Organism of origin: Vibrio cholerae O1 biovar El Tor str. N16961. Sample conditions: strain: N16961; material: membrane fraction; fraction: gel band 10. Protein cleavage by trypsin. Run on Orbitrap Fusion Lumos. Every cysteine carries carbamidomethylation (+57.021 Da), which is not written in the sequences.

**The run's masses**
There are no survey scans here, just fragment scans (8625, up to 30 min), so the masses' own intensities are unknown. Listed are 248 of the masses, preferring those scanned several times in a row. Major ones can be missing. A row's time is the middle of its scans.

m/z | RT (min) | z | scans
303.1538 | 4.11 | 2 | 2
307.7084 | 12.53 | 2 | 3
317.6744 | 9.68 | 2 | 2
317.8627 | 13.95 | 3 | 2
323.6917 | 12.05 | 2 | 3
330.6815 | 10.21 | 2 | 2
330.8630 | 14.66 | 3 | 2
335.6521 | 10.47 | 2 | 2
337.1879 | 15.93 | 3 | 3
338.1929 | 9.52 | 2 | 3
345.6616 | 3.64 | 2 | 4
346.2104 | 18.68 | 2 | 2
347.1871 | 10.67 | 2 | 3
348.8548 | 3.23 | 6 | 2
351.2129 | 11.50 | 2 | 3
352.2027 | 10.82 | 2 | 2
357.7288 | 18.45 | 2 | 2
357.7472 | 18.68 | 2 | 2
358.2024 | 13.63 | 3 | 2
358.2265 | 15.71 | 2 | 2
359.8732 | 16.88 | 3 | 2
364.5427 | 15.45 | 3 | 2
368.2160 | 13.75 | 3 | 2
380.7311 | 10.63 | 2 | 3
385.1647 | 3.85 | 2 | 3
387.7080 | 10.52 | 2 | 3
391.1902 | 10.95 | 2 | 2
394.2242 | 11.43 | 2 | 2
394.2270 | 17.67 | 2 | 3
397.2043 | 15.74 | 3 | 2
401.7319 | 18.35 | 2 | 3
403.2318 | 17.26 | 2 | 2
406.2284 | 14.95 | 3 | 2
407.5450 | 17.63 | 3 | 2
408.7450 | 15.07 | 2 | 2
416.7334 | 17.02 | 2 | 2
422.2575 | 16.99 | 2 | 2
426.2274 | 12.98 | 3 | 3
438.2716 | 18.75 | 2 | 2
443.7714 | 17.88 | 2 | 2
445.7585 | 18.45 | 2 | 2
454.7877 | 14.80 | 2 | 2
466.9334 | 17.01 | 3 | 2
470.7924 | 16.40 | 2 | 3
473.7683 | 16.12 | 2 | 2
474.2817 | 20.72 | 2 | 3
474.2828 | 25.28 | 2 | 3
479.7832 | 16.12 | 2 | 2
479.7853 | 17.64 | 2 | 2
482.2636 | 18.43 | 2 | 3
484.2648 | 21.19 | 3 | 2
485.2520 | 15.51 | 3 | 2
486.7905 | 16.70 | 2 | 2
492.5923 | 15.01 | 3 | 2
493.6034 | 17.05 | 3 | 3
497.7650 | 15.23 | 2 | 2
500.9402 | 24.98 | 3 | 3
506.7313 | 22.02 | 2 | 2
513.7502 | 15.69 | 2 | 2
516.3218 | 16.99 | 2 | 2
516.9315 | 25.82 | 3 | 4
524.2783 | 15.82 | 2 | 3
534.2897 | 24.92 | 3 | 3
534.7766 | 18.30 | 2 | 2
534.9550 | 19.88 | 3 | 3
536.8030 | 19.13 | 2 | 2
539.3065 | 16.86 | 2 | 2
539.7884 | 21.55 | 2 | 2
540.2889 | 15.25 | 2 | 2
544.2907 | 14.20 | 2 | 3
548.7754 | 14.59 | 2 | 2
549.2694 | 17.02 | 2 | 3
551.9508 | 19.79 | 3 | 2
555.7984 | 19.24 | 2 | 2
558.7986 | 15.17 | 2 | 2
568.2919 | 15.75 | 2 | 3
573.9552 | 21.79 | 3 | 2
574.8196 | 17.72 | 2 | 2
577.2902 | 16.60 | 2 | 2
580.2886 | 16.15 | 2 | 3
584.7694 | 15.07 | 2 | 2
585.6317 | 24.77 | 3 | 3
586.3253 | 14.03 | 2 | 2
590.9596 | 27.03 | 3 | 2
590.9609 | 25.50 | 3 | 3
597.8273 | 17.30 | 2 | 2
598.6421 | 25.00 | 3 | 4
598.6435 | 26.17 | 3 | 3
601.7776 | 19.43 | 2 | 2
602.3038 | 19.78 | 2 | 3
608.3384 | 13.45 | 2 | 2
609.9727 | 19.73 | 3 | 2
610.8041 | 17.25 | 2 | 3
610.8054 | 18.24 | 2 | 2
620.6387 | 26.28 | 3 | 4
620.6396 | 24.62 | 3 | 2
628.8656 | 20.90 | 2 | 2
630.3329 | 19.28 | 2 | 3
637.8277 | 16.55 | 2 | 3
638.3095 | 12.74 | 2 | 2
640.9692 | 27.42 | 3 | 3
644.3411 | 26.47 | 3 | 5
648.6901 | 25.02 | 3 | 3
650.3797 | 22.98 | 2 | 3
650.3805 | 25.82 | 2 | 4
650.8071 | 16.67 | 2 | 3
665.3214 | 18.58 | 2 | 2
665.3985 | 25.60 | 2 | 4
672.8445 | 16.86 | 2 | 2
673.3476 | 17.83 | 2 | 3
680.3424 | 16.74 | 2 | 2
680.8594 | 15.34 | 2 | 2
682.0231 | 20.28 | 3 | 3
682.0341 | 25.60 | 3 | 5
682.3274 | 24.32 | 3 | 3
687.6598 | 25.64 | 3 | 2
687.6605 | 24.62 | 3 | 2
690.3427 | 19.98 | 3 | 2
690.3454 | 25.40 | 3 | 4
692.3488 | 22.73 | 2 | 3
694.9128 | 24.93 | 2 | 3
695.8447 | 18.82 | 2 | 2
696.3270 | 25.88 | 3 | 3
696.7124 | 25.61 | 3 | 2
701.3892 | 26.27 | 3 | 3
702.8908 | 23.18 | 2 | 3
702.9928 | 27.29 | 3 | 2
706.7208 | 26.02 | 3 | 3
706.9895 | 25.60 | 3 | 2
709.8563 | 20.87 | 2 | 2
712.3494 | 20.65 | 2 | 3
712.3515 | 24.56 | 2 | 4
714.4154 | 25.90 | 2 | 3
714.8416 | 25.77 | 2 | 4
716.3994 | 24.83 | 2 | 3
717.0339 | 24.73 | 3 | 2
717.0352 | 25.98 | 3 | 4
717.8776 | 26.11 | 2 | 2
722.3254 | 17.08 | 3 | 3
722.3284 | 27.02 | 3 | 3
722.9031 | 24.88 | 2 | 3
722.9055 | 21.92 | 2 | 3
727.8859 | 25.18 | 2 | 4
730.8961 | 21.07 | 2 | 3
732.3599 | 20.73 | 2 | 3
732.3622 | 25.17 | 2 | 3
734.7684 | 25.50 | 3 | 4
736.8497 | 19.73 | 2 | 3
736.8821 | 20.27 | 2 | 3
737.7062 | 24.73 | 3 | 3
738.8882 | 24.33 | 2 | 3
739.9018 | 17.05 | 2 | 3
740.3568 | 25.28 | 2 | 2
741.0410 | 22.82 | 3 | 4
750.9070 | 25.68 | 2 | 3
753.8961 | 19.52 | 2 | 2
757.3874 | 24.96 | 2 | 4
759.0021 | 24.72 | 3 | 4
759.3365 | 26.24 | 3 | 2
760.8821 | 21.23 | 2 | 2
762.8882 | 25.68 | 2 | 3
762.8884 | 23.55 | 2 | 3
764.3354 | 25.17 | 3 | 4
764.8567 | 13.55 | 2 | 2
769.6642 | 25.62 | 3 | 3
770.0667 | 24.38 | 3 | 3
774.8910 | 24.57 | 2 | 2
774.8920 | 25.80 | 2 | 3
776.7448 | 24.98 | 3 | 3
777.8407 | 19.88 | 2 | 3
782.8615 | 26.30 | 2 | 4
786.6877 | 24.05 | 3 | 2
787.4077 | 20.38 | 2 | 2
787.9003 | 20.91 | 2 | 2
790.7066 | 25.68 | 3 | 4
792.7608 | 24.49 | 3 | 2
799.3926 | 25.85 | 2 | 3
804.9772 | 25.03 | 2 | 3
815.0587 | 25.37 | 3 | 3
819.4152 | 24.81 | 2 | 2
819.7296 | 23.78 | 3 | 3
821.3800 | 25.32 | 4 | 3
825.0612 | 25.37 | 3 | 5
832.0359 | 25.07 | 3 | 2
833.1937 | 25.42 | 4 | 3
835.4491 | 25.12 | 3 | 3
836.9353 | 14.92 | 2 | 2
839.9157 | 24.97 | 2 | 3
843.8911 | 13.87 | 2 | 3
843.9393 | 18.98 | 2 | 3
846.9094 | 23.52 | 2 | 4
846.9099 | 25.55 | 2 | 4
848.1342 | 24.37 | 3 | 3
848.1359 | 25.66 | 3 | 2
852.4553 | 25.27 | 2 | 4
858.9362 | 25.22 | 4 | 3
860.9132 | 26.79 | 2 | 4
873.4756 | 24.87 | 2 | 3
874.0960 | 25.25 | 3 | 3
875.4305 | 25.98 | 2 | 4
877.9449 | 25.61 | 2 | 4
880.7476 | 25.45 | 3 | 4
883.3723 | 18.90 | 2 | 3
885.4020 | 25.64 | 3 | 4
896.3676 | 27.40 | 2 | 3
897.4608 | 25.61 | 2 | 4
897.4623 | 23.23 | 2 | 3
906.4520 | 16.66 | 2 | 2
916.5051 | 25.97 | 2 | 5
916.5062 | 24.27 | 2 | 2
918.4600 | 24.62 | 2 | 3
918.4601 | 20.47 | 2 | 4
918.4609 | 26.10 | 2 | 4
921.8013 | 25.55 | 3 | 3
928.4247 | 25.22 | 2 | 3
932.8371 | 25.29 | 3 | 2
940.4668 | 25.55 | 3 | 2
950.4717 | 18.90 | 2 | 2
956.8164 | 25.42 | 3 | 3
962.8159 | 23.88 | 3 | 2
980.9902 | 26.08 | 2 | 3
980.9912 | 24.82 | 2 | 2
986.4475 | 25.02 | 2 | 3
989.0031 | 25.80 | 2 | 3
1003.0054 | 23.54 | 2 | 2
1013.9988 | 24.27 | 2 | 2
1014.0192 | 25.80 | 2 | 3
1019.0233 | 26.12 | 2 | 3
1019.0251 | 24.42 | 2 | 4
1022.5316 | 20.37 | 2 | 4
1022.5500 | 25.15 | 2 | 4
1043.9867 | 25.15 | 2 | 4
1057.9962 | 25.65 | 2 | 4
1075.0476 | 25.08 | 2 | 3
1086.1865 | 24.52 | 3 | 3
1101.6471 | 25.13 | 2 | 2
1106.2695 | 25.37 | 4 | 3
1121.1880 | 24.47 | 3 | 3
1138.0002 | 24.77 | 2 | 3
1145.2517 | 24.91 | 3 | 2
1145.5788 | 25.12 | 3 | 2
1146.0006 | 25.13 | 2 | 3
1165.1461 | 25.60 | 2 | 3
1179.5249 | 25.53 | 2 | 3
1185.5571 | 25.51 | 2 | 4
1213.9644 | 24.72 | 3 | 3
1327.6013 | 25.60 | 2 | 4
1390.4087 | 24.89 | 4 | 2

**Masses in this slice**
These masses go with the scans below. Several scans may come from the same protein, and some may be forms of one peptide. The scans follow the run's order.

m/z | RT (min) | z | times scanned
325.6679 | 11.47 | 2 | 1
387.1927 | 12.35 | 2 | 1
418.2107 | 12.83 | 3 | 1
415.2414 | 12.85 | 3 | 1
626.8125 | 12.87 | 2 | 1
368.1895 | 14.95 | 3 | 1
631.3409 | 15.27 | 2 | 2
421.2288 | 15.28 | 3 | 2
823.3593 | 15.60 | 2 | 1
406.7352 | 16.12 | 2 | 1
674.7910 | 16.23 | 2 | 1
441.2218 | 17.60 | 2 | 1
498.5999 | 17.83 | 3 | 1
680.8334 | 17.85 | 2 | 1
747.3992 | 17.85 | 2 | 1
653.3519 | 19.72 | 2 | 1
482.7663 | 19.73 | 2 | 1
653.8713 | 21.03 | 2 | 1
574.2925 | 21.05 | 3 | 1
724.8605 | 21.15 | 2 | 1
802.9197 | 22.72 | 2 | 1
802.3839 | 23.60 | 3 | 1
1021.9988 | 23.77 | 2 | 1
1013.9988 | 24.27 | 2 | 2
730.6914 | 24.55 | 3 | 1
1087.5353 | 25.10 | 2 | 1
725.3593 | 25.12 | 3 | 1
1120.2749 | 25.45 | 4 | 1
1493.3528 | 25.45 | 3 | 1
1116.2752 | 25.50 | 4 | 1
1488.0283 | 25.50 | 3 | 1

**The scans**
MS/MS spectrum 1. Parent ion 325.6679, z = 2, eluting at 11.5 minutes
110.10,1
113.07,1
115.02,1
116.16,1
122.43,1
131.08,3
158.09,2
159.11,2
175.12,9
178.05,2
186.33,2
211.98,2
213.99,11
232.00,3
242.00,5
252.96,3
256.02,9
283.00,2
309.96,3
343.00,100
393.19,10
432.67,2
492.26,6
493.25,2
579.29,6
Best candidate: no confident match

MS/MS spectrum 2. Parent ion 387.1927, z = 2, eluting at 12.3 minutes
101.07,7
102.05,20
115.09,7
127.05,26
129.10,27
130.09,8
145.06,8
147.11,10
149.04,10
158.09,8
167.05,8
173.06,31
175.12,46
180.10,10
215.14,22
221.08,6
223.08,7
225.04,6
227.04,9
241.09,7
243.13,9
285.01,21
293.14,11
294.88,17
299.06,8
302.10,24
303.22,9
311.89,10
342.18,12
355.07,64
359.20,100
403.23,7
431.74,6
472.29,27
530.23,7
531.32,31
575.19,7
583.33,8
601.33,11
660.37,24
Best candidate: unknown

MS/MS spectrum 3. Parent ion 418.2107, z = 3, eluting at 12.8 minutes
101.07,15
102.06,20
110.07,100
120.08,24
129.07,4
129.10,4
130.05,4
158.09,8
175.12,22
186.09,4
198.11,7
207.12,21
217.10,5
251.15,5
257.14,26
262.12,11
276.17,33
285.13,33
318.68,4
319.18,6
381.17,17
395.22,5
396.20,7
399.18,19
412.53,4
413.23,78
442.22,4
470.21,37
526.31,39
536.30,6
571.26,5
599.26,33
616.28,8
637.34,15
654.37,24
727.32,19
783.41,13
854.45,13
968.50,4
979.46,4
Best candidate: HFNAEQIHTR [almost certain, 99%]
Explained peaks:
101.07,15 imm. Q
102.06,20 imm. E
110.07,100 imm. H
120.08,24 imm. F
129.07,4 ?
129.10,4 ?
130.05,4 ?
158.09,8 y1-NH3
175.12,22 y1
186.09,4 int. NA
198.11,7 y3-H2O 2+
207.12,21 y3 2+
217.10,5 ?
251.15,5 int. IH
257.14,26 a2
262.12,11 int. FN
276.17,33 y2
285.13,33 b2
318.68,4 y5-H2O 2+
319.18,6 y5-NH3 2+
381.17,17 b3-H2O
395.22,5 y3-H2O
396.20,7 y3-NH3
399.18,19 b3
412.53,4 precursor-NH3 3+
413.23,78 y3
442.22,4 a4
470.21,37 b4
526.31,39 y4
536.30,6 ?
571.26,5 a5
599.26,33 b5
616.28,8 ?
637.34,15 y5-NH3
654.37,24 y5
727.32,19 b6
783.41,13 y6
854.45,13 y7
968.50,4 y8
979.46,4 ?

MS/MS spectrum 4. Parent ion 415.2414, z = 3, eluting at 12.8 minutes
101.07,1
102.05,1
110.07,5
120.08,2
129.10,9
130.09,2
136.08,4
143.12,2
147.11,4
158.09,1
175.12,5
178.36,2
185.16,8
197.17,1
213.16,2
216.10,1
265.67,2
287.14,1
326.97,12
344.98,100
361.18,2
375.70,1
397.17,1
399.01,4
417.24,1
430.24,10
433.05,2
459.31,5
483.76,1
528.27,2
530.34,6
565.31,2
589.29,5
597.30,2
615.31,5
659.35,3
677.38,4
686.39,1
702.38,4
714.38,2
Best candidate: RLEESVAGVKR [highly likely, 90%]
Explained peaks:
101.07,1 ?
102.05,1 imm. E
110.07,5 ?
120.08,2 ?
129.10,9 ?
130.09,2 ?
136.08,4 ?
143.12,2 ?
147.11,4 ?
158.09,1 y1-NH3
175.12,5 y1
178.36,2 ?
185.16,8 ?
197.17,1 ?
213.16,2 ?
216.10,1 ?
265.67,2 y5 2+
287.14,1 ?
326.97,12 ?
344.98,100 ?
361.18,2 ?
375.70,1 ?
397.17,1 ?
399.01,4 ?
417.24,1 ?
430.24,10 ?
433.05,2 ?
459.31,5 y4
483.76,1 ?
528.27,2 b4
530.34,6 y5
565.31,2 ?
589.29,5 ?
597.30,2 b5-H2O
615.31,5 b5
659.35,3 ?
677.38,4 ?
686.39,1 a6
702.38,4 ?
714.38,2 b6

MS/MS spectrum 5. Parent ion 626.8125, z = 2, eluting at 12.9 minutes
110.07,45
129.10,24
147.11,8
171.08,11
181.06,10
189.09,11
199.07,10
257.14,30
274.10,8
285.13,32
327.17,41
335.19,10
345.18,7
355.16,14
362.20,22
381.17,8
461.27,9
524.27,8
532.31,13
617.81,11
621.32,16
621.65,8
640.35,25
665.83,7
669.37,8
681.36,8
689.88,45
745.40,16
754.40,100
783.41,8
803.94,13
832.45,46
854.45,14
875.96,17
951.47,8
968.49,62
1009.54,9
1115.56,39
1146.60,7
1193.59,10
The same neutral mass as scan 3, at another charge and at about the same time. The peaks in common include that scan's b2, y6, y7 and y8.
Best candidate: HFNAEQIHTR [highly likely, 90%]
Explained peaks:
110.07,45 imm. H
129.10,24 ?
147.11,8 ?
171.08,11 ?
181.06,10 ?
189.09,11 ?
199.07,10 ?
257.14,30 a2
274.10,8 ?
285.13,32 b2
327.17,41 ?
335.19,10 ?
345.18,7 ?
355.16,14 ?
362.20,22 ?
381.17,8 b3-H2O
461.27,9 ?
524.27,8 ?
532.31,13 ?
617.81,11 precursor-H2O 2+
621.32,16 ?
621.65,8 ?
640.35,25 ?
665.83,7 ?
669.37,8 ?
681.36,8 ?
689.88,45 ?
745.40,16 ?
754.40,100 ?
783.41,8 y6
803.94,13 ?
832.45,46 ?
854.45,14 y7
875.96,17 ?
951.47,8 y8-NH3
968.49,62 y8
1009.54,9 ?
1115.56,39 y9
1146.60,7 ?
1193.59,10 ?
Likely co-fragmented peptide: ESGVEVNRPTAAHAVSQK, charge 3, m/z 627.33; its peaks: 147.11 = y1, 274.10 = b3, 362.20 = y3, 461.27 = y4, 532.31 = y5, 669.37 = y6, 1009.54 = y10

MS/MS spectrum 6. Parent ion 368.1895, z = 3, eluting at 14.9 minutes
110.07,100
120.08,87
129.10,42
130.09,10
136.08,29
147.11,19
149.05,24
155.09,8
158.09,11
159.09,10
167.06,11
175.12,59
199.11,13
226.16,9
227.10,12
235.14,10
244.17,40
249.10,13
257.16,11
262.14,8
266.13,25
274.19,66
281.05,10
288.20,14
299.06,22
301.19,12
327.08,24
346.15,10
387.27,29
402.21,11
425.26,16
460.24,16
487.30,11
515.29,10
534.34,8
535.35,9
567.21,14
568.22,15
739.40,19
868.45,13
Best candidate: HPEWQHLR [almost certain, 99%]
Explained peaks:
110.07,100 imm. H
120.08,87 ?
129.10,42 ?
130.09,10 ?
136.08,29 ?
147.11,19 ?
149.05,24 ?
155.09,8 ?
158.09,11 y1-NH3
159.09,10 imm. W
167.06,11 ?
175.12,59 y1
199.11,13 ?
226.16,9 ?
227.10,12 ?
235.14,10 ?
244.17,40 ?
249.10,13 ?
257.16,11 ?
262.14,8 ?
266.13,25 ?
274.19,66 ?
281.05,10 ?
288.20,14 y2
299.06,22 ?
301.19,12 ?
327.08,24 ?
346.15,10 b3-H2O
387.27,29 ?
402.21,11 ?
425.26,16 y3
460.24,16 ?
487.30,11 ?
515.29,10 ?
534.34,8 ?
535.35,9 ?
567.21,14 ?
568.22,15 ?
739.40,19 y5
868.45,13 y6

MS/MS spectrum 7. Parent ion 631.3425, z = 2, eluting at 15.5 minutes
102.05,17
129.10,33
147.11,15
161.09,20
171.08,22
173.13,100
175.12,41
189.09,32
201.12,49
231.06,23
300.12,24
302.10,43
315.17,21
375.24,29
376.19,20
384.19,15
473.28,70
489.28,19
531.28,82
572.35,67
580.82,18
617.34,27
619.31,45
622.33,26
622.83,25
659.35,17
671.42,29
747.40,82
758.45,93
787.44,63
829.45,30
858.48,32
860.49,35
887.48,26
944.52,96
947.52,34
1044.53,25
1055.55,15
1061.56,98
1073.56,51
Best candidate: TVNSLKEDLSR [almost certain, 99%]
Explained peaks:
102.05,17 imm. E
129.10,33 ?
147.11,15 ?
161.09,20 ?
171.08,22 ?
173.13,100 a2
175.12,41 y1
189.09,32 ?
201.12,49 b2
231.06,23 ?
300.12,24 ?
302.10,43 ?
315.17,21 b3
375.24,29 y3
376.19,20 ?
384.19,15 b4-H2O
473.28,70 ?
489.28,19 ?
531.28,82 y9 2+
572.35,67 ?
580.82,18 y10 2+
617.34,27 ?
619.31,45 y5
622.33,26 precursor-H2O 2+
622.83,25 precursor-NH3 2+
659.35,17 ?
671.42,29 ?
747.40,82 y6
758.45,93 ?
787.44,63 ?
829.45,30 ?
858.48,32 ?
860.49,35 y7
887.48,26 ?
944.52,96 ?
947.52,34 y8
1044.53,25 y9-NH3
1055.55,15 ?
1061.56,98 y9
1073.56,51 ?

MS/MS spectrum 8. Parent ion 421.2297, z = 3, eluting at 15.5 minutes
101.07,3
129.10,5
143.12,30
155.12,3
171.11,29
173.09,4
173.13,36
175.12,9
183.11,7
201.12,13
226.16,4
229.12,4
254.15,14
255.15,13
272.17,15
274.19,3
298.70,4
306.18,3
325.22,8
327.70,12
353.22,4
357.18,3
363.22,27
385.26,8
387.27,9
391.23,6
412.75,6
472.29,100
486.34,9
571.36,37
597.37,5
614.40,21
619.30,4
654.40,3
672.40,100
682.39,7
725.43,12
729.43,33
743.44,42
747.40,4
Same neutral mass as scan 7, at another charge and at about the same time. Shared peaks include scan 7's b2, y1, y5 and y6.
Best candidate: TVNSLKEDLSR [highly likely, 90%]
Explained peaks:
101.07,3 ?
129.10,5 ?
143.12,30 ?
155.12,3 ?
171.11,29 ?
173.09,4 ?
173.13,36 a2
175.12,9 y1
183.11,7 b2-H2O
201.12,13 b2
226.16,4 ?
229.12,4 ?
254.15,14 ?
255.15,13 ?
272.17,15 ?
274.19,3 ?
298.70,4 ?
306.18,3 ?
325.22,8 ?
327.70,12 ?
353.22,4 ?
357.18,3 ?
363.22,27 ?
385.26,8 ?
387.27,9 ?
391.23,6 ?
412.75,6 ?
472.29,100 ?
486.34,9 ?
571.36,37 ?
597.37,5 ?
614.40,21 ?
619.30,4 y5
654.40,3 ?
672.40,100 ?
682.39,7 ?
725.43,12 ?
729.43,33 ?
743.44,42 ?
747.40,4 y6

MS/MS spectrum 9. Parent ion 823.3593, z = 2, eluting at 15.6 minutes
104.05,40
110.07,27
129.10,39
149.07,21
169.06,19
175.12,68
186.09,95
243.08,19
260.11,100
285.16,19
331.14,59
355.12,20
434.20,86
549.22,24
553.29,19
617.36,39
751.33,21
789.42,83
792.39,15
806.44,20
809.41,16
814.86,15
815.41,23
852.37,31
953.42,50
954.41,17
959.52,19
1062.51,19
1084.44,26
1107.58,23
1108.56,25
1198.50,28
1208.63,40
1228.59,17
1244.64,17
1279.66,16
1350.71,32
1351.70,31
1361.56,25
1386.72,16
Best candidate: no reliable match

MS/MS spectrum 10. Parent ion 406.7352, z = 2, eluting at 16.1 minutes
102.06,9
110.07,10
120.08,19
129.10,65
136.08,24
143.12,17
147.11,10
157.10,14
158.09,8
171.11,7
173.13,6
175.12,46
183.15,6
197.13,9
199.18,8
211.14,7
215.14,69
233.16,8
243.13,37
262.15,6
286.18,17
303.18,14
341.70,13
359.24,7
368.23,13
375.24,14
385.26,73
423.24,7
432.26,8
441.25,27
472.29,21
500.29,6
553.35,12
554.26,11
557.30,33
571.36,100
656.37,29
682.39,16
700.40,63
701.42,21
Best candidate: GVVGDPLR [almost certain, 99%]
Explained peaks:
102.06,9 ?
110.07,10 ?
120.08,19 ?
129.10,65 a2
136.08,24 ?
143.12,17 ?
147.11,10 ?
157.10,14 b2
158.09,8 y1-NH3
171.11,7 ?
173.13,6 ?
175.12,46 y1
183.15,6 ?
197.13,9 ?
199.18,8 ?
211.14,7 ?
215.14,69 ?
233.16,8 ?
243.13,37 ?
262.15,6 ?
286.18,17 ?
303.18,14 ?
341.70,13 ?
359.24,7 ?
368.23,13 y3-NH3
375.24,14 ?
385.26,73 y3
423.24,7 ?
432.26,8 ?
441.25,27 ?
472.29,21 ?
500.29,6 y4
553.35,12 ?
554.26,11 ?
557.30,33 y5
571.36,100 ?
656.37,29 y6
682.39,16 ?
700.40,63 ?
701.42,21 ?

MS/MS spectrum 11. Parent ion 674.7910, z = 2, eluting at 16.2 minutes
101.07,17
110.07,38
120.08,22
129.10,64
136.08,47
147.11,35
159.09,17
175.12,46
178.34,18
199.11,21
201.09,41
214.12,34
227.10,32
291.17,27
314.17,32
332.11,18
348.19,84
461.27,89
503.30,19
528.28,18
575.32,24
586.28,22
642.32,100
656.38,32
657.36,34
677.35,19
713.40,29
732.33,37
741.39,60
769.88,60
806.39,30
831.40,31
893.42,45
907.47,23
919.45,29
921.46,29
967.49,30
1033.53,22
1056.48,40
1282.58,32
Best candidate: SEDWVEEGQNR [highly likely, 90%]
Explained peaks:
101.07,17 imm. Q
110.07,38 ?
120.08,22 ?
129.10,64 ?
136.08,47 ?
147.11,35 ?
159.09,17 imm. W
175.12,46 y1
178.34,18 ?
199.11,21 ?
201.09,41 ?
214.12,34 ?
227.10,32 ?
291.17,27 ?
314.17,32 ?
332.11,18 b3
348.19,84 ?
461.27,89 ?
503.30,19 ?
528.28,18 ?
575.32,24 ?
586.28,22 ?
642.32,100 ?
656.38,32 ?
657.36,34 ?
677.35,19 ?
713.40,29 ?
732.33,37 y6
741.39,60 ?
769.88,60 ?
806.39,30 ?
831.40,31 y7
893.42,45 ?
907.47,23 ?
919.45,29 ?
921.46,29 ?
967.49,30 ?
1033.53,22 ?
1056.48,40 ?
1282.58,32 ?

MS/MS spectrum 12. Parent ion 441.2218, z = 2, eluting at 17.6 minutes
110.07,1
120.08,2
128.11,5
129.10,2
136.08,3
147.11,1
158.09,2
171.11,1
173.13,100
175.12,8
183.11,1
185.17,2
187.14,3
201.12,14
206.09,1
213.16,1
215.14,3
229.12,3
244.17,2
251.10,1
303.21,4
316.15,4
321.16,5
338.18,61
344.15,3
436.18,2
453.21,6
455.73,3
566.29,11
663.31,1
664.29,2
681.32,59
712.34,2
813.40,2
Best candidate: SIDLDYR [almost certain, 99%]
Explained peaks:
110.07,1 ?
120.08,2 ?
128.11,5 ?
129.10,2 ?
136.08,3 imm. Y
147.11,1 ?
158.09,2 y1-NH3
171.11,1 ?
173.13,100 a2
175.12,8 y1
183.11,1 b2-H2O
185.17,2 ?
187.14,3 ?
201.12,14 b2
206.09,1 ?
213.16,1 ?
215.14,3 ?
229.12,3 int. ID
244.17,2 ?
251.10,1 ?
303.21,4 ?
316.15,4 b3
321.16,5 y2-NH3
338.18,61 y2
344.15,3 int. DLD
436.18,2 y3-NH3
453.21,6 y3
455.73,3 ?
566.29,11 y4
663.31,1 y5-H2O
664.29,2 y5-NH3
681.32,59 y5
712.34,2 ?
813.40,2 ?

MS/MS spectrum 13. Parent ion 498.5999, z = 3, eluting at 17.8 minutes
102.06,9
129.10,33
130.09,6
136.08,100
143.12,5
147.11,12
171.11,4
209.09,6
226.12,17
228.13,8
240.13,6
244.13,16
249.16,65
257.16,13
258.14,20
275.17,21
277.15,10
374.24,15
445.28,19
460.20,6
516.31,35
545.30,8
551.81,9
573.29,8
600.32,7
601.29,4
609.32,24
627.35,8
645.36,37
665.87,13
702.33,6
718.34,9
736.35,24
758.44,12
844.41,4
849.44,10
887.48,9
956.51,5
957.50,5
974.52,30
Best candidate: YIDKSEIEAAVQK [almost certain, 99%]
Explained peaks:
102.06,9 imm. E
129.10,33 y1-H2O
130.09,6 y1-NH3
136.08,100 imm. Y
143.12,5 int. AV-CO
147.11,12 y1
171.11,4 int. AV
209.09,6 ?
226.12,17 ?
228.13,8 int. VQ
240.13,6 ?
244.13,16 int. DK
249.16,65 a2
257.16,13 y2-H2O
258.14,20 y2-NH3
275.17,21 y2
277.15,10 b2
374.24,15 y3
445.28,19 y4
460.20,6 int. DKSE
516.31,35 y5
545.30,8 ?
551.81,9 y10 2+
573.29,8 ?
600.32,7 y11-H2O 2+
601.29,4 ?
609.32,24 y11 2+
627.35,8 y6-H2O
645.36,37 y6
665.87,13 y12 2+
702.33,6 ?
718.34,9 b6-H2O
736.35,24 b6
758.44,12 y7
844.41,4 ?
849.44,10 b7
887.48,9 y8
956.51,5 y9-H2O
957.50,5 y9-NH3
974.52,30 y9

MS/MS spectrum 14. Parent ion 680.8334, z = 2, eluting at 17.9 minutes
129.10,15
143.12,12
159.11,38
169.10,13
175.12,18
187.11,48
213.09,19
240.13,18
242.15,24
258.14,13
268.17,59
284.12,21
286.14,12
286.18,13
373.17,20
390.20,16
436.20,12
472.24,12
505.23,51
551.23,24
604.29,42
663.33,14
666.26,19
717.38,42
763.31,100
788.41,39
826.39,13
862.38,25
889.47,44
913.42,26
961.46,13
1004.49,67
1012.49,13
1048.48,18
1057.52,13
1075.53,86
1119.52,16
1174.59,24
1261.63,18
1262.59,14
Best candidate: AGIASVVPN(deam)DSSDK [almost certain, 99%]
Explained peaks:
129.10,15 y1-H2O
143.12,12 ?
159.11,38 ?
169.10,13 ?
175.12,18 ?
187.11,48 ?
213.09,19 ?
240.13,18 int. ASV-H2O
242.15,24 b3
258.14,13 int. ASV
268.17,59 int. SVV-H2O
284.12,21 ?
286.14,12 ?
286.18,13 int. SVV
373.17,20 ?
390.20,16 ?
436.20,12 y4
472.24,12 ?
505.23,51 ?
551.23,24 y5
604.29,42 ?
663.33,14 ?
666.26,19 y6
717.38,42 ?
763.31,100 y7
788.41,39 ?
826.39,13 ?
862.38,25 y8
889.47,44 ?
913.42,26 ?
961.46,13 ?
1004.49,67 ?
1012.49,13 ?
1048.48,18 y10
1057.52,13 ?
1075.53,86 ?
1119.52,16 y11
1174.59,24 ?
1261.63,18 ?
1262.59,14 ?

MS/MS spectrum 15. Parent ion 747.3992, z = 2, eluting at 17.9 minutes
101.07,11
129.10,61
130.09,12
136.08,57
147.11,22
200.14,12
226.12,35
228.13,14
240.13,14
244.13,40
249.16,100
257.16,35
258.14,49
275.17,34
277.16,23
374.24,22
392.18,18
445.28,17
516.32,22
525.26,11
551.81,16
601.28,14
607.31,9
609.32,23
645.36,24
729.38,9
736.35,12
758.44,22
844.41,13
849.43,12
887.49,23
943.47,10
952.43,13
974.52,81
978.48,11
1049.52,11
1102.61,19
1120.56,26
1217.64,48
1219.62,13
Same neutral mass as scan 13, in a different charge state and at about the same time. Shared peaks include that scan's y4, y5, y6, y7, y8, y9, y10 2+ and y11 2+.
Best candidate: YIDKSEIEAAVQK [almost certain, 99%]
Explained peaks:
101.07,11 imm. Q
129.10,61 y1-H2O
130.09,12 y1-NH3
136.08,57 imm. Y
147.11,22 y1
200.14,12 int. VQ-CO
226.12,35 ?
228.13,14 int. VQ
240.13,14 ?
244.13,40 int. DK
249.16,100 a2
257.16,35 y2-H2O
258.14,49 y2-NH3
275.17,34 y2
277.16,23 b2
374.24,22 y3
392.18,18 b3
445.28,17 y4
516.32,22 y5
525.26,11 b9 2+
551.81,16 y10 2+
601.28,14 ?
607.31,9 b5
609.32,23 y11 2+
645.36,24 y6
729.38,9 ?
736.35,12 b6
758.44,22 y7
844.41,13 ?
849.43,12 b7
887.49,23 y8
943.47,10 ?
952.43,13 ?
974.52,81 y9
978.48,11 b8
1049.52,11 b9
1102.61,19 y10
1120.56,26 b10
1217.64,48 y11
1219.62,13 b11

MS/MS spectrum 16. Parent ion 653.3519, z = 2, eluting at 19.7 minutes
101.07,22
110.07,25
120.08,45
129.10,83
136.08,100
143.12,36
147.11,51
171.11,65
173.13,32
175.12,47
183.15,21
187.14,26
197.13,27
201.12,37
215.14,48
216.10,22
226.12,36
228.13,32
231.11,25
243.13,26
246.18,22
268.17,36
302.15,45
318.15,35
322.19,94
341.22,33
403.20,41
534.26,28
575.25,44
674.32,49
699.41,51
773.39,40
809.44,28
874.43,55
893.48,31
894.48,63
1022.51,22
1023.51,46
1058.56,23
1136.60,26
Best candidate: VALEGEYQAVVK [highly likely, 90%]
Explained peaks:
101.07,22 imm. Q
110.07,25 ?
120.08,45 ?
129.10,83 y1-H2O
136.08,100 imm. Y
143.12,36 a2
147.11,51 y1
171.11,65 b2
173.13,32 ?
175.12,47 ?
183.15,21 ?
187.14,26 ?
197.13,27 ?
201.12,37 ?
215.14,48 ?
216.10,22 ?
226.12,36 ?
228.13,32 ?
231.11,25 ?
243.13,26 ?
246.18,22 y2
268.17,36 ?
302.15,45 ?
318.15,35 ?
322.19,94 ?
341.22,33 ?
403.20,41 ?
534.26,28 ?
575.25,44 ?
674.32,49 ?
699.41,51 ?
773.39,40 ?
809.44,28 ?
874.43,55 ?
893.48,31 y8
894.48,63 ?
1022.51,22 y9
1023.51,46 ?
1058.56,23 ?
1136.60,26 ?

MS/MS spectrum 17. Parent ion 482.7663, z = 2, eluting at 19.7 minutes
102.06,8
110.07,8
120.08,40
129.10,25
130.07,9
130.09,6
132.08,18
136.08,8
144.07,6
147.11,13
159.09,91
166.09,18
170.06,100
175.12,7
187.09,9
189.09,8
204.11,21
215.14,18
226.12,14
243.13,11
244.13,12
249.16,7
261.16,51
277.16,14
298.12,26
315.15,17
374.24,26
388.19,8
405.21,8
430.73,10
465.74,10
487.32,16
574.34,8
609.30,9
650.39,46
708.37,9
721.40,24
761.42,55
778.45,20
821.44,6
Best candidate: WQYLINK [almost certain, 99%]
Explained peaks:
102.06,8 ?
110.07,8 ?
120.08,40 ?
129.10,25 y1-H2O
130.07,9 ?
130.09,6 y1-NH3
132.08,18 ?
136.08,8 imm. Y
144.07,6 ?
147.11,13 y1
159.09,91 imm. W
166.09,18 ?
170.06,100 ?
175.12,7 ?
187.09,9 ?
189.09,8 ?
204.11,21 ?
215.14,18 ?
226.12,14 ?
243.13,11 ?
244.13,12 y2-NH3
249.16,7 int. YL-CO
261.16,51 y2
277.16,14 int. YL
298.12,26 b2-NH3
315.15,17 b2
374.24,26 y3
388.19,8 ?
405.21,8 int. QYL
430.73,10 ?
465.74,10 ?
487.32,16 y4
574.34,8 ?
609.30,9 ?
650.39,46 y5
708.37,9 ?
721.40,24 ?
761.42,55 y6-NH3
778.45,20 y6
821.44,6 ?

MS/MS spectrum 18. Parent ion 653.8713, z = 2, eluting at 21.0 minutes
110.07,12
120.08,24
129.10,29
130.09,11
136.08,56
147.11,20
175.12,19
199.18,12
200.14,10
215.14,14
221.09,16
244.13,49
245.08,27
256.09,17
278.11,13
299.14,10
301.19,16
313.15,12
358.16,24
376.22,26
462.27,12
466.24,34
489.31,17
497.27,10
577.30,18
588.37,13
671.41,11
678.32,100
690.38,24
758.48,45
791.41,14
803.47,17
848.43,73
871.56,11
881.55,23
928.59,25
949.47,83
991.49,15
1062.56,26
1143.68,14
Best candidate: YGGTGLGLVITQK [almost certain, 99%]
Explained peaks:
110.07,12 ?
120.08,24 ?
129.10,29 y1-H2O
130.09,11 y1-NH3
136.08,56 imm. Y
147.11,20 y1
175.12,19 ?
199.18,12 ?
200.14,10 ?
215.14,14 ?
221.09,16 b2
244.13,49 ?
245.08,27 ?
256.09,17 ?
278.11,13 b3
299.14,10 ?
301.19,16 ?
313.15,12 ?
358.16,24 ?
376.22,26 y3
462.27,12 ?
466.24,34 ?
489.31,17 y4
497.27,10 ?
577.30,18 ?
588.37,13 y5
671.41,11 ?
678.32,100 ?
690.38,24 ?
758.48,45 y7
791.41,14 ?
803.47,17 ?
848.43,73 ?
871.56,11 y8
881.55,23 ?
928.59,25 y9
949.47,83 ?
991.49,15 ?
1062.56,26 ?
1143.68,14 y12

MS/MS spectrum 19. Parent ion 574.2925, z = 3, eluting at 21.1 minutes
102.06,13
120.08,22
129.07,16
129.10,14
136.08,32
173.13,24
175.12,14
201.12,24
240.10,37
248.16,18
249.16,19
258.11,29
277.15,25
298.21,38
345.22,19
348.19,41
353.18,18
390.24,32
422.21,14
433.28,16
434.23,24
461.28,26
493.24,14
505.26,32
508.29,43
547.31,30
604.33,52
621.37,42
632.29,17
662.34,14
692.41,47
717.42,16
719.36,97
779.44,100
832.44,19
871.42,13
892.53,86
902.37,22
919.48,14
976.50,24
Best candidate: ISTSGGELGSLGDIGETK [almost certain, 99%]
Explained peaks:
102.06,13 imm. E
120.08,22 ?
129.07,16 ?
129.10,14 y1-H2O
136.08,32 ?
173.13,24 a2
175.12,14 ?
201.12,24 b2
240.10,37 ?
248.16,18 y2
249.16,19 ?
258.11,29 ?
277.15,25 ?
298.21,38 ?
345.22,19 ?
348.19,41 ?
353.18,18 ?
390.24,32 ?
422.21,14 ?
433.28,16 ?
434.23,24 y4
461.28,26 ?
493.24,14 ?
505.26,32 ?
508.29,43 ?
547.31,30 y5
604.33,52 ?
621.37,42 ?
632.29,17 b7
662.34,14 y6
692.41,47 ?
717.42,16 ?
719.36,97 y7
779.44,100 ?
832.44,19 y8
871.42,13 b10-H2O
892.53,86 ?
902.37,22 ?
919.48,14 y9
976.50,24 y10

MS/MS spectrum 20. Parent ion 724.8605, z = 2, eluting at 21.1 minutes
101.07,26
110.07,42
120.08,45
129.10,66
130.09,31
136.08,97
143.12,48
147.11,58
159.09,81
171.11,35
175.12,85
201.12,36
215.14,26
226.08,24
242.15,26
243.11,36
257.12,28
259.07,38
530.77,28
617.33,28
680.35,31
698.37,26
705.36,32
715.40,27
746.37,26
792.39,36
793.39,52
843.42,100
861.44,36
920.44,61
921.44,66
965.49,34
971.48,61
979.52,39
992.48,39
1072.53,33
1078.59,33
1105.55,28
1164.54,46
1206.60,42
Best candidate: NQTLMYLSYSTK [almost certain, 99%]
Explained peaks:
101.07,26 imm. Q
110.07,42 ?
120.08,45 ?
129.10,66 y1-H2O
130.09,31 y1-NH3
136.08,97 imm. Y
143.12,48 ?
147.11,58 y1
159.09,81 ?
171.11,35 ?
175.12,85 ?
201.12,36 ?
215.14,26 ?
226.08,24 b2-NH3
242.15,26 ?
243.11,36 b2
257.12,28 ?
259.07,38 ?
530.77,28 ?
617.33,28 ?
680.35,31 y6-H2O
698.37,26 y6
705.36,32 ?
715.40,27 ?
746.37,26 ?
792.39,36 ?
793.39,52 ?
843.42,100 y7-H2O
861.44,36 y7
920.44,61 ?
921.44,66 ?
965.49,34 ?
971.48,61 ?
979.52,39 ?
992.48,39 y8
1072.53,33 ?
1078.59,33 ?
1105.55,28 y9
1164.54,46 ?
1206.60,42 y10

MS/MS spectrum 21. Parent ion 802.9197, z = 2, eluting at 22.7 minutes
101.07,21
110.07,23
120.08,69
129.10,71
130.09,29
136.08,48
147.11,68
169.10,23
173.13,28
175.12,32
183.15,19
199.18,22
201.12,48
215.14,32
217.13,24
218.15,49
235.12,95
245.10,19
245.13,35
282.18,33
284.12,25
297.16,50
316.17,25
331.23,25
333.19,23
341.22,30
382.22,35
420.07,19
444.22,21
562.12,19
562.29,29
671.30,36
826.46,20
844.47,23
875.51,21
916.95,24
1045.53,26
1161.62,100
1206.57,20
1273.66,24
Best candidate: FPAQPIEQELFSAK [highly likely, 90%]
Explained peaks:
101.07,21 imm. Q
110.07,23 ?
120.08,69 imm. F
129.10,71 y1-H2O
130.09,29 y1-NH3
136.08,48 ?
147.11,68 y1
169.10,23 ?
173.13,28 ?
175.12,32 ?
183.15,19 ?
199.18,22 ?
201.12,48 y2-NH3
215.14,32 ?
217.13,24 a2
218.15,49 y2
235.12,95 ?
245.10,19 ?
245.13,35 b2
282.18,33 ?
284.12,25 ?
297.16,50 int. PAQ
316.17,25 b3
331.23,25 ?
333.19,23 ?
341.22,30 ?
382.22,35 ?
420.07,19 ?
444.22,21 b4
562.12,19 ?
562.29,29 ?
671.30,36 ?
826.46,20 ?
844.47,23 ?
875.51,21 ?
916.95,24 ?
1045.53,26 ?
1161.62,100 y10
1206.57,20 ?
1273.66,24 ?

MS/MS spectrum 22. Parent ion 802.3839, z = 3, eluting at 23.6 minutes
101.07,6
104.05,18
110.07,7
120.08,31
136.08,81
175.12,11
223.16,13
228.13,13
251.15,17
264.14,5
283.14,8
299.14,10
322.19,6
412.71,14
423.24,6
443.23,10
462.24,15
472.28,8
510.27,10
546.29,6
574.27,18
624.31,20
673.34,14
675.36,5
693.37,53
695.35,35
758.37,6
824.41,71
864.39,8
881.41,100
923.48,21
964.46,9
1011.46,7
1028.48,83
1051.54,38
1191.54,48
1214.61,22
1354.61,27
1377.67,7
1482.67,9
Best candidate: none found

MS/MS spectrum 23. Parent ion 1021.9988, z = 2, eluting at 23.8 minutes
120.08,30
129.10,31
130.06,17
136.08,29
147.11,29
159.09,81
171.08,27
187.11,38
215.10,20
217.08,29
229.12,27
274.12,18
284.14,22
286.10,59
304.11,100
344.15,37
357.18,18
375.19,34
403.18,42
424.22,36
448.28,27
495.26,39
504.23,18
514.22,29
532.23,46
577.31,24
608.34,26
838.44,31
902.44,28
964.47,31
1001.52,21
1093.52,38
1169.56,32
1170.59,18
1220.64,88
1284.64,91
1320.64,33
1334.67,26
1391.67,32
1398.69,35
Best candidate: STDVEINPWVFM(ox)IAGGYK [almost certain, 99%]
Explained peaks:
120.08,30 imm. F
129.10,31 y1-H2O
130.06,17 ?
136.08,29 imm. Y
147.11,29 y1
159.09,81 imm. W
171.08,27 b2-H2O
187.11,38 int. DV-CO
215.10,20 int. DV
217.08,29 int. TD
229.12,27 int. VE
274.12,18 ?
284.14,22 int. PW
286.10,59 b3-H2O
304.11,100 b3
344.15,37 int. DVE
357.18,18 int. EIN
375.19,34 a4
403.18,42 b4
424.22,36 y4
448.28,27 ?
495.26,39 y5
504.23,18 a5
514.22,29 b5-H2O
532.23,46 b5
577.31,24 ?
608.34,26 y6
838.44,31 y8-CH4SO
902.44,28 y8
964.47,31 ?
1001.52,21 y9
1093.52,38 ?
1169.56,32 ?
1170.59,18 ?
1220.64,88 y11-CH4SO
1284.64,91 y11
1320.64,33 ?
1334.67,26 ?
1391.67,32 ?
1398.69,35 y12

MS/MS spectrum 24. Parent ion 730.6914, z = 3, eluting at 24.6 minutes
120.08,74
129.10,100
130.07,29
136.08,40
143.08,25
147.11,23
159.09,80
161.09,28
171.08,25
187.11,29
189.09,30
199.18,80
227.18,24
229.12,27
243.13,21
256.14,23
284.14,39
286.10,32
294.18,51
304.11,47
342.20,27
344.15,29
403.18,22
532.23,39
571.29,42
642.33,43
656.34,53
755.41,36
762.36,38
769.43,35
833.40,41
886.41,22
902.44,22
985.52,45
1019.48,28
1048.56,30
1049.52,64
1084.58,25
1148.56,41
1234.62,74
Against scan 23, the neutral mass is about 147.07 Da heavier. Recurring here: scan 23's b3, b4 and b5. Shifted by that mass: that scan's y1 to 294.18 (y2 here), y4 to 571.29 (y5 here), y5 to 642.33 (y6 here), y6 to 755.41 (y7 here), y8 to 1049.52 (y9 here).
Best candidate: STDVEINPWVFM(ox)IAGGYKF [almost certain, 99%]
Explained peaks:
120.08,74 imm. F
129.10,100 ?
130.07,29 ?
136.08,40 imm. Y
143.08,25 ?
147.11,23 ?
159.09,80 imm. W
161.09,28 a2
171.08,25 b2-H2O
187.11,29 ?
189.09,30 b2
199.18,80 ?
227.18,24 ?
229.12,27 int. VE
243.13,21 int. EI
256.14,23 ?
284.14,39 int. PW
286.10,32 b3-H2O
294.18,51 y2
304.11,47 b3
342.20,27 int. VEI
344.15,29 int. DVE
403.18,22 b4
532.23,39 b5
571.29,42 y5
642.33,43 y6
656.34,53 ?
755.41,36 y7
762.36,38 ?
769.43,35 ?
833.40,41 ?
886.41,22 ?
902.44,22 y8
985.52,45 y9-CH4SO
1019.48,28 ?
1048.56,30 ?
1049.52,64 y9
1084.58,25 y10-CH4SO
1148.56,41 y10
1234.62,74 ?

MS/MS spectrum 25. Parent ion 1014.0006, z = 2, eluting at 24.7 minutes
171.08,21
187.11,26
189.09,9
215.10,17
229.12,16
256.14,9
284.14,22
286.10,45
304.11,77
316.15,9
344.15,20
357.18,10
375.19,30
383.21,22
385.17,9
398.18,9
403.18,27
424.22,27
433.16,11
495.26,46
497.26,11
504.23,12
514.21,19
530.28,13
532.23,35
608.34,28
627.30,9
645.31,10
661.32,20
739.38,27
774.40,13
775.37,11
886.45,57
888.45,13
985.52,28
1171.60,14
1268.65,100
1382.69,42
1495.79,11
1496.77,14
Relative to scan 23, the neutral mass is about 16.00 Da lighter. Recurring here: scan 23's b3, b4, b5, y4, y5 and y6. Shifted by that mass: that scan's y8 to 886.45, y9 to 985.52, y11 to 1268.65, y12 to 1382.69.
Best candidate: STDVEINPWVFMIAGGYK [almost certain, 99%]
Explained peaks:
171.08,21 b2-H2O
187.11,26 int. DV-CO
189.09,9 b2
215.10,17 int. DV
229.12,16 int. VE
256.14,9 int. PW-CO
284.14,22 int. PW
286.10,45 b3-H2O
304.11,77 b3
316.15,9 int. TDV
344.15,20 int. DVE
357.18,10 int. EIN
375.19,30 a4
383.21,22 int. PWV
385.17,9 b4-H2O
398.18,9 int. NPW
403.18,27 b4
424.22,27 y4
433.16,11 ?
495.26,46 y5
497.26,11 ?
504.23,12 a5
514.21,19 b5-H2O
530.28,13 int. PWVF
532.23,35 b5
608.34,28 y6
627.30,9 b6-H2O
645.31,10 b6
661.32,20 int. PWVFM
739.38,27 y7
774.40,13 int. PWVFMI
775.37,11 ?
886.45,57 y8
888.45,13 ?
985.52,28 y9
1171.60,14 y10
1268.65,100 y11
1382.69,42 y12
1495.79,11 y13
1496.77,14 ?

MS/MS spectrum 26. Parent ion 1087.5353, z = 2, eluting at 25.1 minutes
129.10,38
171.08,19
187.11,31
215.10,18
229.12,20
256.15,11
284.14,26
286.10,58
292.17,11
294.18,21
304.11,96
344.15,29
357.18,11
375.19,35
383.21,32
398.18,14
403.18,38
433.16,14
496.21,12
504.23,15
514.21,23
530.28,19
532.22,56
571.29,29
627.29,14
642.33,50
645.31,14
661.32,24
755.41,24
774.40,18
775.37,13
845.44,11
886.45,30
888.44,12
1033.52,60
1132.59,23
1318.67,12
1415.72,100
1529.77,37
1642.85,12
Relative to scan 24, the neutral mass is about 16.00 Da lighter. The peaks in common include that scan's b3, b4, b5, y2, y5, y6 and y7. Shifted by that mass: scan 24's y8 to 886.45, y9 to 1033.52, y10 to 1132.59.
Best candidate: STDVEINPWVFMIAGGYKF [almost certain, 99%]
Explained peaks:
129.10,38 ?
171.08,19 b2-H2O
187.11,31 int. DV-CO
215.10,18 int. DV
229.12,20 int. VE
256.15,11 int. PW-CO
284.14,26 int. PW
286.10,58 b3-H2O
292.17,11 int. YK
294.18,21 y2
304.11,96 b3
344.15,29 int. DVE
357.18,11 int. EIN
375.19,35 a4
383.21,32 int. PWV
398.18,14 int. NPW
403.18,38 b4
433.16,14 ?
496.21,12 ?
504.23,15 a5
514.21,23 ?
530.28,19 int. PWVF
532.22,56 b5
571.29,29 y5
627.29,14 b6-H2O
642.33,50 y6
645.31,14 b6
661.32,24 int. PWVFM
755.41,24 y7
774.40,18 int. PWVFMI
775.37,13 ?
845.44,11 ?
886.45,30 y8
888.44,12 ?
1033.52,60 y9
1132.59,23 y10
1318.67,12 y11
1415.72,100 y12
1529.77,37 y13
1642.85,12 y14

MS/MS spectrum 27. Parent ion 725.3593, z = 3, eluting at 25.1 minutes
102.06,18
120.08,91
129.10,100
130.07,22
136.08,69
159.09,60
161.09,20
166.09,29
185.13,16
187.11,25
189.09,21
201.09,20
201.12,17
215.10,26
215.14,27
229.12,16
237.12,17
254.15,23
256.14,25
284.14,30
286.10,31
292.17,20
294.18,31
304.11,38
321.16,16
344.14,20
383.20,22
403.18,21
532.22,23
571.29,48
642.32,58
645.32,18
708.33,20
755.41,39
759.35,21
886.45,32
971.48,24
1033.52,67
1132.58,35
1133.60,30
Same neutral mass as scan 26, at another charge and at about the same time. Recurring here: that scan's b6, y2, y5, y6, y7, y8, y9 and y10.
Best candidate: STDVEINPWVFMIAGGYKF [almost certain, 99%]
Explained peaks:
102.06,18 imm. E
120.08,91 imm. F
129.10,100 ?
130.07,22 ?
136.08,69 imm. Y
159.09,60 imm. W
161.09,20 a2
166.09,29 y1
185.13,16 int. IA
187.11,25 int. DV-CO
189.09,21 b2
201.09,20 ?
201.12,17 int. VE-CO
215.10,26 int. DV
215.14,27 ?
229.12,16 int. VE
237.12,17 ?
254.15,23 ?
256.14,25 int. PW-CO
284.14,30 int. PW
286.10,31 b3-H2O
292.17,20 int. YK
294.18,31 y2
304.11,38 b3
321.16,16 ?
344.14,20 int. DVE
383.20,22 ?
403.18,21 b4
532.22,23 b5
571.29,48 y5
642.32,58 y6
645.32,18 b6
708.33,20 ?
755.41,39 y7
759.35,21 b7
886.45,32 y8
971.48,24 ?
1033.52,67 y9
1132.58,35 y10
1133.60,30 ?

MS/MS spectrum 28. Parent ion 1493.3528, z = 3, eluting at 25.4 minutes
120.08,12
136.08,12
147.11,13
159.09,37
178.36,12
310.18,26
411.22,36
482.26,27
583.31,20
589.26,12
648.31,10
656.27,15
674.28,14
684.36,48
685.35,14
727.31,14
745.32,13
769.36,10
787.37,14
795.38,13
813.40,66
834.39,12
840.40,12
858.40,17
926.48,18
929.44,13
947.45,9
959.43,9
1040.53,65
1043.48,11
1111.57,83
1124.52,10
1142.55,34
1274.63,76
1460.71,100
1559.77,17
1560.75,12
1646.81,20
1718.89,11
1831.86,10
Best candidate: LDDSWGLAANVGFDYM(ox)LNDSWFLNASVWYANIETTATYK [almost certain, 98%]
Explained peaks:
120.08,12 imm. F
136.08,12 imm. Y
147.11,13 y1
159.09,37 imm. W
178.36,12 ?
310.18,26 y2
411.22,36 y3
482.26,27 y4
583.31,20 y5
589.26,12 ?
648.31,10 ?
656.27,15 b6-H2O
674.28,14 b6
684.36,48 y6
685.35,14 ?
727.31,14 ?
745.32,13 ?
769.36,10 b7-H2O
787.37,14 b7
795.38,13 y7-H2O
813.40,66 y7
834.39,12 ?
840.40,12 b8-H2O
858.40,17 b8
926.48,18 y8
929.44,13 b9
947.45,9 ?
959.43,9 ?
1040.53,65 y9
1043.48,11 b10
1111.57,83 y10
1124.52,10 b11-H2O
1142.55,34 b11
1274.63,76 y11
1460.71,100 y12
1559.77,17 y13
1560.75,12 ?
1646.81,20 y14
1718.89,11 ?
1831.86,10 y16

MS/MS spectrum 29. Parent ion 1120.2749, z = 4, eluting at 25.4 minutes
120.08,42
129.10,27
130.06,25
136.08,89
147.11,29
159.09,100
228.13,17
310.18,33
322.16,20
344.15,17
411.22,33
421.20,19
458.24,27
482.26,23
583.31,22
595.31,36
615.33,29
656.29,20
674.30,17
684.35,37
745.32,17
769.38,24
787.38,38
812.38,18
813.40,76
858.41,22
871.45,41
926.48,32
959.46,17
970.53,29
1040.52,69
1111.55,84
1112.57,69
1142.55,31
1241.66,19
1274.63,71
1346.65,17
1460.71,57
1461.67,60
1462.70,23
The same neutral mass as scan 28, at another charge and at about the same time. Shared peaks include scan 28's y5, y6, y7, y8, y9, y10, y11 and y12.
Best candidate: LDDSWGLAANVGFDYM(ox)LNDSWFLNASVWYANIETTATYK [highly likely, 90%]
Explained peaks:
120.08,42 imm. F
129.10,27 y1-H2O
130.06,25 ?
136.08,89 imm. Y
147.11,29 y1
159.09,100 imm. W
228.13,17 int. LN
310.18,33 y2
322.16,20 ?
344.15,17 b3
411.22,33 y3
421.20,19 ?
458.24,27 ?
482.26,23 y4
583.31,22 y5
595.31,36 ?
615.33,29 ?
656.29,20 ?
674.30,17 ?
684.35,37 y6
745.32,17 ?
769.38,24 ?
787.38,38 ?
812.38,18 ?
813.40,76 y7
858.41,22 b8
871.45,41 ?
926.48,32 y8
959.46,17 ?
970.53,29 ?
1040.52,69 y9
1111.55,84 y10
1112.57,69 ?
1142.55,31 b11
1241.66,19 ?
1274.63,71 y11
1346.65,17 b13
1460.71,57 y12
1461.67,60 b14
1462.70,23 ?

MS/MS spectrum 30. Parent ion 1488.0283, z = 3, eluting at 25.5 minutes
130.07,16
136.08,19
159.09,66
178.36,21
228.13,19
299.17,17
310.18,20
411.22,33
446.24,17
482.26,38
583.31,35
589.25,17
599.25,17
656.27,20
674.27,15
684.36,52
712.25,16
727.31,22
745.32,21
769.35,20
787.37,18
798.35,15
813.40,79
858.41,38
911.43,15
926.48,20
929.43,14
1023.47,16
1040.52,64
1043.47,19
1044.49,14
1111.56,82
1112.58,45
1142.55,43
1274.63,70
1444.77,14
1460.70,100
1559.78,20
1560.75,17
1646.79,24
Relative to scan 28, this peptide measures about 15.97 Da lighter. Shared peaks include that scan's y7, y8, y9, y10, y11, y12, y13 and y14.
Best candidate: LDDSWGLAANVGFDYMLNDSWFLNASVWYANIETTATYK [almost certain, 99%]
Explained peaks:
130.07,16 ?
136.08,19 imm. Y
159.09,66 imm. W
178.36,21 ?
228.13,19 int. LN
299.17,17 int. LNA
310.18,20 y2
411.22,33 y3
446.24,17 int. FLNA
482.26,38 y4
583.31,35 y5
589.25,17 ?
599.25,17 b5-H2O
656.27,20 b6-H2O
674.27,15 b6
684.36,52 y6
712.25,16 ?
727.31,22 ?
745.32,21 ?
769.35,20 b7-H2O
787.37,18 b7
798.35,15 ?
813.40,79 y7
858.41,38 b8
911.43,15 b9-H2O
926.48,20 y8
929.43,14 b9
1023.47,16 ?
1040.52,64 y9
1043.47,19 b10
1044.49,14 ?
1111.56,82 y10
1112.58,45 ?
1142.55,43 b11
1274.63,70 y11
1444.77,14 ?
1460.70,100 y12
1559.78,20 y13
1560.75,17 ?
1646.79,24 y14

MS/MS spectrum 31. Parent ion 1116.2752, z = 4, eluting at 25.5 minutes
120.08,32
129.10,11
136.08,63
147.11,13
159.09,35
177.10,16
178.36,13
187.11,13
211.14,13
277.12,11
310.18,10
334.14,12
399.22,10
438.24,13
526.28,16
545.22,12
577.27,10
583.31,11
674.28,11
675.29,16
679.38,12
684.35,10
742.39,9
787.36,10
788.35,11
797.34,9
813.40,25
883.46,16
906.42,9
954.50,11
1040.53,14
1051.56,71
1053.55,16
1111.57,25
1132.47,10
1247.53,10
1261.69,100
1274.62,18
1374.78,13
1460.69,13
The same neutral mass as scan 30, in a different charge state and at about the same time. Shared peaks include that scan's y2, y5, y6, y7, y9, y10, y11 and y12.
Best candidate: LDDSWGLAANVGFDYMLNDSWFLNASVWYANIETTATYK [highly likely, 90%]
Explained peaks:
120.08,32 imm. F
129.10,11 y1-H2O
136.08,63 imm. Y
147.11,13 y1
159.09,35 imm. W
177.10,16 ?
178.36,13 ?
187.11,13 ?
211.14,13 ?
277.12,11 ?
310.18,10 y2
334.14,12 ?
399.22,10 ?
438.24,13 ?
526.28,16 ?
545.22,12 ?
577.27,10 ?
583.31,11 y5
674.28,11 b6
675.29,16 ?
679.38,12 ?
684.35,10 y6
742.39,9 ?
787.36,10 b7
788.35,11 ?
797.34,9 ?
813.40,25 y7
883.46,16 ?
906.42,9 ?
954.50,11 ?
1040.53,14 y9
1051.56,71 ?
1053.55,16 ?
1111.57,25 y10
1132.47,10 ?
1247.53,10 ?
1261.69,100 ?
1274.62,18 y11
1374.78,13 ?
1460.69,13 y12

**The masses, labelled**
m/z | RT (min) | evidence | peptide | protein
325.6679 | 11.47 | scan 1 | no label | -
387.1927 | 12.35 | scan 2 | no label | -
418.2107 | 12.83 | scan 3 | HFNAEQIHTR | matP
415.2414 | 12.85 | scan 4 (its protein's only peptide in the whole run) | RLEESVAGVKR | Large ribosomal RNA subunit accumulation protein YceD (Q9KQH2) (rests on one peptide)
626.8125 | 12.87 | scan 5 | HFNAEQIHTR | matP
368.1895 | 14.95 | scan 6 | HPEWQHLR | N-acetyltransferase domain-containing protein (Q9KNC2)
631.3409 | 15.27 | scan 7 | TVNSLKEDLSR | matP
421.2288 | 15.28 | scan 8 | TVNSLKEDLSR | matP
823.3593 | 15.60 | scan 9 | no label | -
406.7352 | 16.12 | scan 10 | GVVGDPLR | histidine kinase (Q9KPC0)
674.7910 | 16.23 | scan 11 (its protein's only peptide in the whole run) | SEDWVEEGQNR | histidine kinase (Q9KRW3) (rests on one peptide)
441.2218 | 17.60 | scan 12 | SIDLDYR | matP
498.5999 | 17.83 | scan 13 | YIDKSEIEAAVQK | matP
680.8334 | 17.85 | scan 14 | AGIASVVPN(deam)DSSDK | ompW
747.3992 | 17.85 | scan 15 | YIDKSEIEAAVQK | matP
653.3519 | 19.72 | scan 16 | VALEGEYQAVVK | N-acetyltransferase domain-containing protein (Q9KNC2)
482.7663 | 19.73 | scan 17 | WQYLINK | matP
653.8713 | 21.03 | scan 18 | YGGTGLGLVITQK | histidine kinase (Q9KPC0)
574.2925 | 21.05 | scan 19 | ISTSGGELGSLGDIGETK | ompW
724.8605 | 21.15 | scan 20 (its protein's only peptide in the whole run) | NQTLMYLSYSTK | CreA protein (Q9KLE6) (rests on one peptide)
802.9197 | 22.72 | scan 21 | FPAQPIEQELFSAK | Intermembrane phospholipid transport system ATP-binding protein MlaF (Q9KP56)
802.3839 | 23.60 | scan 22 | no label | -
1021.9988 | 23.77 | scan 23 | STDVEINPWVFM(ox)IAGGYK | ompW
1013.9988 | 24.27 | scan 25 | STDVEINPWVFMIAGGYK | ompW
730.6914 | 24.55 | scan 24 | STDVEINPWVFM(ox)IAGGYKF | ompW
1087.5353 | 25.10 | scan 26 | STDVEINPWVFMIAGGYKF | ompW
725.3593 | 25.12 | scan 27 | STDVEINPWVFMIAGGYKF | ompW
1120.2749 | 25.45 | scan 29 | LDDSWGLAANVGFDYM(ox)LNDSWFLNASVWYANIETTATYK | ompW
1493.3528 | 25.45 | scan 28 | LDDSWGLAANVGFDYM(ox)LNDSWFLNASVWYANIETTATYK | ompW
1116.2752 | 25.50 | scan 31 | LDDSWGLAANVGFDYMLNDSWFLNASVWYANIETTATYK | ompW
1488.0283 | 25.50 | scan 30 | LDDSWGLAANVGFDYMLNDSWFLNASVWYANIETTATYK | ompW

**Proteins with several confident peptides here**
- Scans 3, 5, 7, 8, 12, 13, 15 and 17: 5 peptides of Macrodomain Ter protein (matP, Q9KS02). These scans cover residues 15-21, 31-43, 81-90, 93-99 and 135-145 of its 149 residues.
- Scans 6 and 16: 2 peptides of N-acetyltransferase domain-containing protein (VC_A0043, Q9KNC2). These scans cover residues 16-27 and 84-91 of its 94 residues.
- Scans 10 and 18: 2 peptides of histidine kinase (VC_2453, Q9KPC0). These scans cover residues 399-406 and 477-489 of its 927 residues.
- Scans 14, 19, 23, 24, 25, 26, 27, 28, 29, 30 and 31: 5 peptides of Outer membrane protein W (ompW, P17266). These scans cover residues 31-44, 86-103, 154-192 and 199-217 of its 217 residues.